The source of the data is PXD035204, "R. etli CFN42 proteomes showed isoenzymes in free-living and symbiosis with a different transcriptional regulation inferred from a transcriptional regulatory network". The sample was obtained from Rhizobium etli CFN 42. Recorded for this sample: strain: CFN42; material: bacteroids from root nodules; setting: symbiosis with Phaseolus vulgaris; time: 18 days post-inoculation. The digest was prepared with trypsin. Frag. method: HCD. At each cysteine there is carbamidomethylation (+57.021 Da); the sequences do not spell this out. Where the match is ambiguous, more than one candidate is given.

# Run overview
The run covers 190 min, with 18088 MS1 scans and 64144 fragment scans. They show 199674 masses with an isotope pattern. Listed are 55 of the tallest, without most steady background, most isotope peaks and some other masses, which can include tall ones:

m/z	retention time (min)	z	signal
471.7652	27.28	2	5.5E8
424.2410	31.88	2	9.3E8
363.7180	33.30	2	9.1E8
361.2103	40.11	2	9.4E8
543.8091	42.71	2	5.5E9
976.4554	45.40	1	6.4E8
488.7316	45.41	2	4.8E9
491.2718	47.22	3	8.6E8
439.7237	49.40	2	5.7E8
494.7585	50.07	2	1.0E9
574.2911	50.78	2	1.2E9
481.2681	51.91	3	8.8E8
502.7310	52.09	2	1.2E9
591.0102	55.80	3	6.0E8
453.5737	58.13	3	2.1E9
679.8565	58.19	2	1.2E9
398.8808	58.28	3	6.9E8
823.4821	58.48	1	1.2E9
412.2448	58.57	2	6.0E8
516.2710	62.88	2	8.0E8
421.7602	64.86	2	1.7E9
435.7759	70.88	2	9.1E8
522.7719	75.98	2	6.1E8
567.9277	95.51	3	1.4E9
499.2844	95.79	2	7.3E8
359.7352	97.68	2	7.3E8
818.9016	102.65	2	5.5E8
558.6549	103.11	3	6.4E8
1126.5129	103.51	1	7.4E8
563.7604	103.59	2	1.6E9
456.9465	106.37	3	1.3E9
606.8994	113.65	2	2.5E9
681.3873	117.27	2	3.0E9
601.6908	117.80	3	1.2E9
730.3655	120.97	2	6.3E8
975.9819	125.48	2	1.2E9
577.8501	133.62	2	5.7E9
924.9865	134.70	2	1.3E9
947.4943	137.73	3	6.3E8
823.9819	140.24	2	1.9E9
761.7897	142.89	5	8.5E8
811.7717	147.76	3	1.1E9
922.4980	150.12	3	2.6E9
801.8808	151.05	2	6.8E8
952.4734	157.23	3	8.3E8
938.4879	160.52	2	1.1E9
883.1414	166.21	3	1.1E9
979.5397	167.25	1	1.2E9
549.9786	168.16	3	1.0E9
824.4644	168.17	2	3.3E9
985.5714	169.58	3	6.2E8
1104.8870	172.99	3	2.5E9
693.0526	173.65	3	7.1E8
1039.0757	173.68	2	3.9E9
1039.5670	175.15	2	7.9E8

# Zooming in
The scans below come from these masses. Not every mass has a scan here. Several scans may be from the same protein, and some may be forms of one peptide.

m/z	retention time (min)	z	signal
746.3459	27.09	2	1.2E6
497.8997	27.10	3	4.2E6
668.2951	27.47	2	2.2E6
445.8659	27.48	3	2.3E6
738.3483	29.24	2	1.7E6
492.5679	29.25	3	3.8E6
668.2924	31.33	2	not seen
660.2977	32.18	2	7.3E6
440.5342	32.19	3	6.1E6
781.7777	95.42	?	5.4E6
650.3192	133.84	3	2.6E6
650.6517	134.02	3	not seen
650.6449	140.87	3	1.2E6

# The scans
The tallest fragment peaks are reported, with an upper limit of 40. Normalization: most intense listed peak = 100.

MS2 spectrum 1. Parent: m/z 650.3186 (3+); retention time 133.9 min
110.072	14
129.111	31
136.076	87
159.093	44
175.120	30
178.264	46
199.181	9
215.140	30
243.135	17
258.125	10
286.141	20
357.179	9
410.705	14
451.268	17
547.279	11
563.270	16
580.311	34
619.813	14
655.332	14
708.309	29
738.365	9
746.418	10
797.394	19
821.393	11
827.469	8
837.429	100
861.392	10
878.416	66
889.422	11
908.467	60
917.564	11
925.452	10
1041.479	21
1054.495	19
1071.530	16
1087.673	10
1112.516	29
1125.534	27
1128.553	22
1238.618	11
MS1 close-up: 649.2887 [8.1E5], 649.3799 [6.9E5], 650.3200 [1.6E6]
Marked peaks: Imm-H 110.072, Imm-Y 136.076, Imm-W 159.093, y1 175.120, internal-AW 258.125, y6-NH3++ 410.705, y3 451.268, y4 580.311, b7 708.309, b8 821.393, y6 837.429, b9-NH3 861.392, b9 878.416, y7 908.467, b10 1041.479, y8-NH3 1054.495, y8 1071.530, b11 1112.516, y9 1128.553
Candidates, best first:
- EVHGNGNLGYAWAEYLR, confident, 99%
Probable co-eluting peptide: ELLGDLALAEQGHEDIAR (3+), giving b2 243.135, y7 797.394, y8 925.452, y10 1125.534, y11 1238.618

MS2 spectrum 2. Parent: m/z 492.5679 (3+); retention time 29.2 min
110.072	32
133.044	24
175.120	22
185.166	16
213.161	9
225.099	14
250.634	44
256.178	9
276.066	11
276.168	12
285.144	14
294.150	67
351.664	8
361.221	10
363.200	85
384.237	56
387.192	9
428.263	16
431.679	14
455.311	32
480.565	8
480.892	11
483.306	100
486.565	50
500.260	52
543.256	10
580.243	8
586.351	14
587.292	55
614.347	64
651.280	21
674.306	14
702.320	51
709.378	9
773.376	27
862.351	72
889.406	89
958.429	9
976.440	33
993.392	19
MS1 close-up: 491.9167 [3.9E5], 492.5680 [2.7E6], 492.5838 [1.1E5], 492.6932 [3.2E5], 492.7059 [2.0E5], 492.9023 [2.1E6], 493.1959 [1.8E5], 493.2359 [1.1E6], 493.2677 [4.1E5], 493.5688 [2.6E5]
Marked peaks: Imm-H 110.072, Imm-C(cam) 133.044, y1 175.120, internal-SH 225.099, y4++ 250.634, b2 256.178, internal-CD 276.066, y2 276.168, y5-H2O++ 285.144, y5++ 294.150, y6++ 351.664, y3 363.200, b3 384.237, y7++ 431.679, a4 455.311, b4 483.306, parent-H2O+++ 486.565, y4 500.260, a5 586.351, y5 587.292, b5 614.347, y6 702.320, y7 862.351, b7 889.406, b8-H2O 958.429, b8 976.440, y8 993.392
Candidates, best first:
- RVQVMCDSHSTR, confident, 99%

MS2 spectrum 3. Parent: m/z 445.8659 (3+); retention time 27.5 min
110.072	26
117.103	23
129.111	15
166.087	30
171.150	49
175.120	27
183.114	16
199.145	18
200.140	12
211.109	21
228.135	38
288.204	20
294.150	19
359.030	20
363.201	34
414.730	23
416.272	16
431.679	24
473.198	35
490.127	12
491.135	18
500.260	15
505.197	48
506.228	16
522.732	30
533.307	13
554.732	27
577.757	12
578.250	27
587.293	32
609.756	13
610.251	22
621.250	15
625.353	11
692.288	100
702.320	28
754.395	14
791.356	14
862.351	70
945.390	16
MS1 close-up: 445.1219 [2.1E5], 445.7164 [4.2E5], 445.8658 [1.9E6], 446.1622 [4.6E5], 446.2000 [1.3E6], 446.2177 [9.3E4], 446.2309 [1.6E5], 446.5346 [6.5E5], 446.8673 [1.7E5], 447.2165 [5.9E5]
Against scan 2, the neutral mass is about 140.11 Da lighter. The peaks in common include that scan's y1, y3, y4, y5, y5++, y6, y7 and y7++.
Marked peaks: Imm-H 110.072, y1 175.120, a2 200.140, b2-NH3 211.109, b2 228.135, y5++ 294.150, y3 363.201, y7++ 431.679, y8-CH4SO++ 473.198, y4 500.260, y8++ 505.197, y9-CH4SO++ 522.732, y9++ 554.732, y5 587.293, y10-H2O++ 609.756, y10-NH3++ 610.251, y6 702.320, y7 862.351, y8-CH4SO 945.390
Candidates, best first:
- VQVM(ox)CDSHSTR, confident, 99%

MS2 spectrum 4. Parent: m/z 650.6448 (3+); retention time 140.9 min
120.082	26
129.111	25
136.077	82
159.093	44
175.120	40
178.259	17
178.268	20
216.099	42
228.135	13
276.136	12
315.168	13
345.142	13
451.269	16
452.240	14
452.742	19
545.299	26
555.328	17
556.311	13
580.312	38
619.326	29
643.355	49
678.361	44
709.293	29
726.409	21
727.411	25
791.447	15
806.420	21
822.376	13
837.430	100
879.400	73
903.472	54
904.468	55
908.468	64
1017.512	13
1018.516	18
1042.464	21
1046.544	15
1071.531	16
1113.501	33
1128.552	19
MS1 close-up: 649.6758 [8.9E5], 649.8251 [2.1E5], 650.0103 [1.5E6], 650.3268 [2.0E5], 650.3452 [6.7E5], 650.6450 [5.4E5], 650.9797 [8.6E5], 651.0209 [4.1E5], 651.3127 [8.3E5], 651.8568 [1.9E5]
Against scan 1, the neutral mass is about 0.98 Da heavier. The peaks in common include that scan's y1, y3, y4, y6, y7, y8 and y9. Moved by the same mass: scan 1's b7 to 709.293, b8 to 822.376, b9 to 879.400, b10 to 1042.464, b11 to 1113.501.
Marked peaks: Imm-Y 136.077, Imm-W 159.093, y1 175.120, internal-NL 228.135, y3 451.269, y4 580.312, b7 709.293, b8 822.376, y6 837.430, b9 879.400, y7 908.468, b10 1042.464, y8 1071.531, b11 1113.501, y9 1128.552
Candidates, best first:
- EVHGN(deam)GNLGYAWAEYLR, leaning, 75%
- EVHGNGN(deam)LGYAWAEYLR, doubtful, 15%

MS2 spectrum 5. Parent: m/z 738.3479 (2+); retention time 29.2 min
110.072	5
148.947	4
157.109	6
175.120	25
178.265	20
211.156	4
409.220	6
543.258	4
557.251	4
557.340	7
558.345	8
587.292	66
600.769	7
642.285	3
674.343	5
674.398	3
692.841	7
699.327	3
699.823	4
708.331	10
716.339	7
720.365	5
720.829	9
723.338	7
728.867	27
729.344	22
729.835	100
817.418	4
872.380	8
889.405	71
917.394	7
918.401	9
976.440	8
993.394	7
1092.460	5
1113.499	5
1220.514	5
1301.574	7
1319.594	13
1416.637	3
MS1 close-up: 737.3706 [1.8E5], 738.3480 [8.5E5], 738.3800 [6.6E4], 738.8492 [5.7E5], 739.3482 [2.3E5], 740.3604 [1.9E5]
Same neutral mass as scan 2, at another charge and at about the same time. The peaks in common include scan 2's b7, b8, y1, y5 and y8.
Marked peaks: Imm-H 110.072, y1-H2O 157.109, y1 175.120, b9++ 557.251, y5 587.292, b10++ 600.769, b11-H2O++ 642.285, parent-H2O++ 729.344, parent-NH3++ 729.835, b7-NH3 872.380, b7 889.405, b8 976.440, y8 993.394, y9 1092.460, b9 1113.499, y10 1220.514, b11 1301.574, y11 1319.594
Candidates, best first:
- RVQVMCDSHSTR, confident, 99%

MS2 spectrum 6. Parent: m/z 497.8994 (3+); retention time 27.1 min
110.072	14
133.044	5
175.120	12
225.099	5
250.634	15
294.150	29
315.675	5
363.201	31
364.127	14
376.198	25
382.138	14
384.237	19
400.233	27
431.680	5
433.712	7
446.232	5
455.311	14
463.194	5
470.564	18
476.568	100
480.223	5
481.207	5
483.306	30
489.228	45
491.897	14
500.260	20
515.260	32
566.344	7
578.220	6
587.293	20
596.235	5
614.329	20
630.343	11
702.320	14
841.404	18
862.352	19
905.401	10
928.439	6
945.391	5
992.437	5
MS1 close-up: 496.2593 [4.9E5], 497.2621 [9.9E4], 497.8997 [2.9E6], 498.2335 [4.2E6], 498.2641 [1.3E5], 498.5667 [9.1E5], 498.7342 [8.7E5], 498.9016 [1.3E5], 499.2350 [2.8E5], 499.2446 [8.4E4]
Compared with scan 2, the neutral mass is about 15.99 Da heavier. Shared peaks include that scan's y3, y4, y4++, y5, y5++, y6, y7 and y7++. Shifted by that mass: that scan's b5 to 630.343, b7 to 905.401, b8 to 992.437.
Marked peaks: Imm-H 110.072, Imm-C(cam) 133.044, y1 175.120, internal-SH 225.099, y4++ 250.634, y5++ 294.150, b5++ 315.675, y3 363.201, b3 384.237, y7++ 431.680, a4 455.311, parent-CH4SO+++ 476.568, b4 483.306, parent-H2O+++ 491.897, y4 500.260, b5-CH4SO 566.344, y5 587.293, b5 630.343, y6 702.320, b7-CH4SO 841.404, y7 862.352, b7 905.401, b8-CH4SO 928.439, y8-CH4SO 945.391, b8 992.437
Candidates, best first:
- RVQVM(ox)CDSHSTR, confident, 99%
Probable co-eluting peptide: EDHVDGPAR (2+), giving b3 382.138, y4 400.233, b4 481.207, y5 515.260, b5 596.235, y6 614.329

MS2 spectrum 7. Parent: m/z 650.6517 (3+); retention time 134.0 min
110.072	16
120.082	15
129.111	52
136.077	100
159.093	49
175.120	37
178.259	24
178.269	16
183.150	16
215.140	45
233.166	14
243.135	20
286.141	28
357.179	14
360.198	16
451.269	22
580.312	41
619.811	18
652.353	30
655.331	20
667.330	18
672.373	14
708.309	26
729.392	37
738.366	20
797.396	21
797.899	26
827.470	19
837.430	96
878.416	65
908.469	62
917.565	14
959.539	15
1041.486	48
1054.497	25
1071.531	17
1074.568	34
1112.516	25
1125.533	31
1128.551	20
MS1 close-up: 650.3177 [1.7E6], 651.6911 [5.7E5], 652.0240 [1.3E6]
Marked peaks: Imm-H 110.072, Imm-Y 136.077, Imm-W 159.093, y1 175.120, y3 451.269, y4 580.312, b7 708.309, y6 837.430, b9 878.416, y7 908.469, b10 1041.486, y8-NH3 1054.497, y8 1071.531, b11 1112.516, y9 1128.551
Candidates, best first:
- EVHGNGNLGYAWAEYLR with an M+1 precursor, confident, 99%

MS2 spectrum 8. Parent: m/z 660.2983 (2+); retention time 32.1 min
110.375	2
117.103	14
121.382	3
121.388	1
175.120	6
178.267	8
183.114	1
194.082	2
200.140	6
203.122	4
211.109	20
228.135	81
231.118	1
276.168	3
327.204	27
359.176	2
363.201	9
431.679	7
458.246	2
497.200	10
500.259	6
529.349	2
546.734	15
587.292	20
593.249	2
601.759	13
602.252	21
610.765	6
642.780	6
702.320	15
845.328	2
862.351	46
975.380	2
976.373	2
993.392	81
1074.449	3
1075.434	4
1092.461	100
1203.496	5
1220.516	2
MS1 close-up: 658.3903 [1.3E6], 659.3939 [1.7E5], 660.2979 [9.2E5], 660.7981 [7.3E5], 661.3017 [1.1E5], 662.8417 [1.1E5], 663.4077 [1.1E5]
Relative to scan 3, the neutral mass is about 15.99 Da lighter. The peaks in common include that scan's b2, y1, y3, y4, y5, y6, y7 and y7++. Moved by the same mass, divided by the ion's charge: that scan's y8++ to 497.200, y9++ to 546.734.
Marked peaks: y1 175.120, a2 200.140, internal-VM-CO 203.122, b2-NH3 211.109, b2 228.135, internal-VM 231.118, y2 276.168, b3 327.204, internal-QVM 359.176, y3 363.201, y7++ 431.679, b4 458.246, y8++ 497.200, y4 500.259, y9++ 546.734, y5 587.292, y10-H2O++ 601.759, y10-NH3++ 602.252, y10++ 610.765, y6 702.320, y7-NH3 845.328, y7 862.351, y8-H2O 975.380, y8-NH3 976.373, y8 993.392, y9-H2O 1074.449, y9-NH3 1075.434, y9 1092.461, y10-NH3 1203.496, y10 1220.516
Candidates, best first:
- VQVMCDSHSTR, confident, 99%

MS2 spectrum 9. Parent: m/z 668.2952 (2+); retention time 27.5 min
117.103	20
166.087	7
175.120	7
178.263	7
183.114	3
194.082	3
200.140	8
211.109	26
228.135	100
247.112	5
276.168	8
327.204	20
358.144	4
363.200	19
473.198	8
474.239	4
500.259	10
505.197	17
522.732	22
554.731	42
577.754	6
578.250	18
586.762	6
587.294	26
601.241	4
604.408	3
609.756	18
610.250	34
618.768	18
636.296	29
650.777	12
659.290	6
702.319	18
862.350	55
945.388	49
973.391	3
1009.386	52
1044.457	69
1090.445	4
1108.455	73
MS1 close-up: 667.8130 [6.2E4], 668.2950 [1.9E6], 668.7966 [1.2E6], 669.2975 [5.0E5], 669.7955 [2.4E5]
The same neutral mass as scan 3, at another charge and at about the same time. Recurring here: scan 3's y1, y3, y4, y5, y6, y7, y8++ and y9++.
Marked peaks: y1 175.120, a2 200.140, b2-NH3 211.109, b2 228.135, internal-VM(ox) 247.112, y2 276.168, b3 327.204, y3 363.200, y8-CH4SO++ 473.198, b4 474.239, y4 500.259, y8++ 505.197, y9-CH4SO++ 522.732, y9++ 554.731, y5 587.294, y10-H2O++ 609.756, y10-NH3++ 610.250, parent-CH4SO++ 636.296, parent-H2O++ 659.290, y6 702.319, y7 862.350, y8-CH4SO 945.388, b8 973.391, y8 1009.386, y9-CH4SO 1044.457, y9-H2O 1090.445, y9 1108.455
Candidates, best first:
- VQVM(ox)CDSHSTR, confident, 99%

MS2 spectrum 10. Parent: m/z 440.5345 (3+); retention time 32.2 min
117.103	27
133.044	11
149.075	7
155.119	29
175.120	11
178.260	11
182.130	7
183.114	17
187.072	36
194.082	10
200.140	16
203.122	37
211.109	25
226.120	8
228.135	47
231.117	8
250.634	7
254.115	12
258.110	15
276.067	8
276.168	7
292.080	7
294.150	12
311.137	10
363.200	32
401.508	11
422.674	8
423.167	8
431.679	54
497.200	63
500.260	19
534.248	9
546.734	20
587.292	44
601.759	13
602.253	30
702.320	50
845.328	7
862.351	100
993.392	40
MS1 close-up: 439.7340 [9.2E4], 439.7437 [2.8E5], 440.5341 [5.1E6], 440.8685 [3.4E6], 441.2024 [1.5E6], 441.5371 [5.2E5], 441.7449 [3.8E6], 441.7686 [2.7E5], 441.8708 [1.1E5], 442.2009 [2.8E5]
Same neutral mass as scan 8, at another charge and at about the same time. The peaks in common include that scan's y4, y5, y6, y7, y7++, y8, y8++ and y9++.
Marked peaks: Imm-C(cam) 133.044, y1 175.120, a2 200.140, internal-VM-CO 203.122, b2-NH3 211.109, b2 228.135, internal-VM 231.117, y4++ 250.634, internal-CD 276.067, y2 276.168, internal-MC 292.080, y5++ 294.150, y3 363.200, y7-H2O++ 422.674, y7-NH3++ 423.167, y7++ 431.679, y8++ 497.200, y4 500.260, y9++ 546.734, y5 587.292, y10-H2O++ 601.759, y10-NH3++ 602.253, y6 702.320, y7-NH3 845.328, y7 862.351, y8 993.392
Candidates, best first:
- VQVMCDSHSTR, confident, 99%

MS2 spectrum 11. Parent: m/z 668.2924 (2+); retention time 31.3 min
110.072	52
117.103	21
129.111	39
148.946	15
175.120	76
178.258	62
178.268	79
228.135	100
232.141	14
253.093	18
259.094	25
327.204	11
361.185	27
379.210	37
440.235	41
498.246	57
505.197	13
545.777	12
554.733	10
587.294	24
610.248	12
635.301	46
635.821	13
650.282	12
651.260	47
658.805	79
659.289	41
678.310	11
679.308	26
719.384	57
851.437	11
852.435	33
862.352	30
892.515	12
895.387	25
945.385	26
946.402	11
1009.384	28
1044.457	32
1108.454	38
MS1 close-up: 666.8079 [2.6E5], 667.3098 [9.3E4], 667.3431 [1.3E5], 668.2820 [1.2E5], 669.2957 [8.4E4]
The same precursor as scan 9, but 4 min later. Shared peaks include that scan's b3, y1, y5, y7, y8, y8++, y9 and y9++.
Marked peaks: Imm-H 110.072, y1 175.120, b2 228.135, b3 327.204, y8++ 505.197, y9++ 554.733, y5 587.294, y10-NH3++ 610.248, parent-H2O++ 659.289, y7 862.352, y8-CH4SO 945.385, y8 1009.384, y9-CH4SO 1044.457, y9 1108.454
Candidates, best first:
- VQVM(ox)CDSHSTR, fairly confident, 95%

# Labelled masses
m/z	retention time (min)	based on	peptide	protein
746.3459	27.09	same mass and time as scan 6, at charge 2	RVQVM(ox)CDSHSTR	Hypothetical conserved protein (Q8KL08)
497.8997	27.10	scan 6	RVQVM(ox)CDSHSTR	Hypothetical conserved protein (Q8KL08)
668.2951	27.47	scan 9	VQVM(ox)CDSHSTR	Hypothetical conserved protein (Q8KL08)
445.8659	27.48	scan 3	VQVM(ox)CDSHSTR	Hypothetical conserved protein (Q8KL08)
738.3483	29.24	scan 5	RVQVMCDSHSTR	Hypothetical conserved protein (Q8KL08)
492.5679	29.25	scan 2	RVQVMCDSHSTR	Hypothetical conserved protein (Q8KL08)
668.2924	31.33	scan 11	VQVM(ox)CDSHSTR	Hypothetical conserved protein (Q8KL08)
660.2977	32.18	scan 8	VQVMCDSHSTR	Hypothetical conserved protein (Q8KL08)
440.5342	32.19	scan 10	VQVMCDSHSTR	Hypothetical conserved protein (Q8KL08)
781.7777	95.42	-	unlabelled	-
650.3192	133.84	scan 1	EVHGNGNLGYAWAEYLR	Hypothetical conserved protein (Q8KL08)
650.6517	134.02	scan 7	EVHGNGNLGYAWAEYLR with an M+1 precursor	Hypothetical conserved protein (Q8KL08)
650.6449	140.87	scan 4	EVHGN(deam)GNLGYAWAEYLR (site uncertain)	Hypothetical conserved protein (Q8KL08)

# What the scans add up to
- Scans 1, 2, 3, 4, 5, 6, 7, 8, 9, 10 and 11: 3 peptides of Hypothetical conserved protein (RHE_PD00079, Q8KL08). These scans cover residues 54-65 and 82-98 of its 796 residues.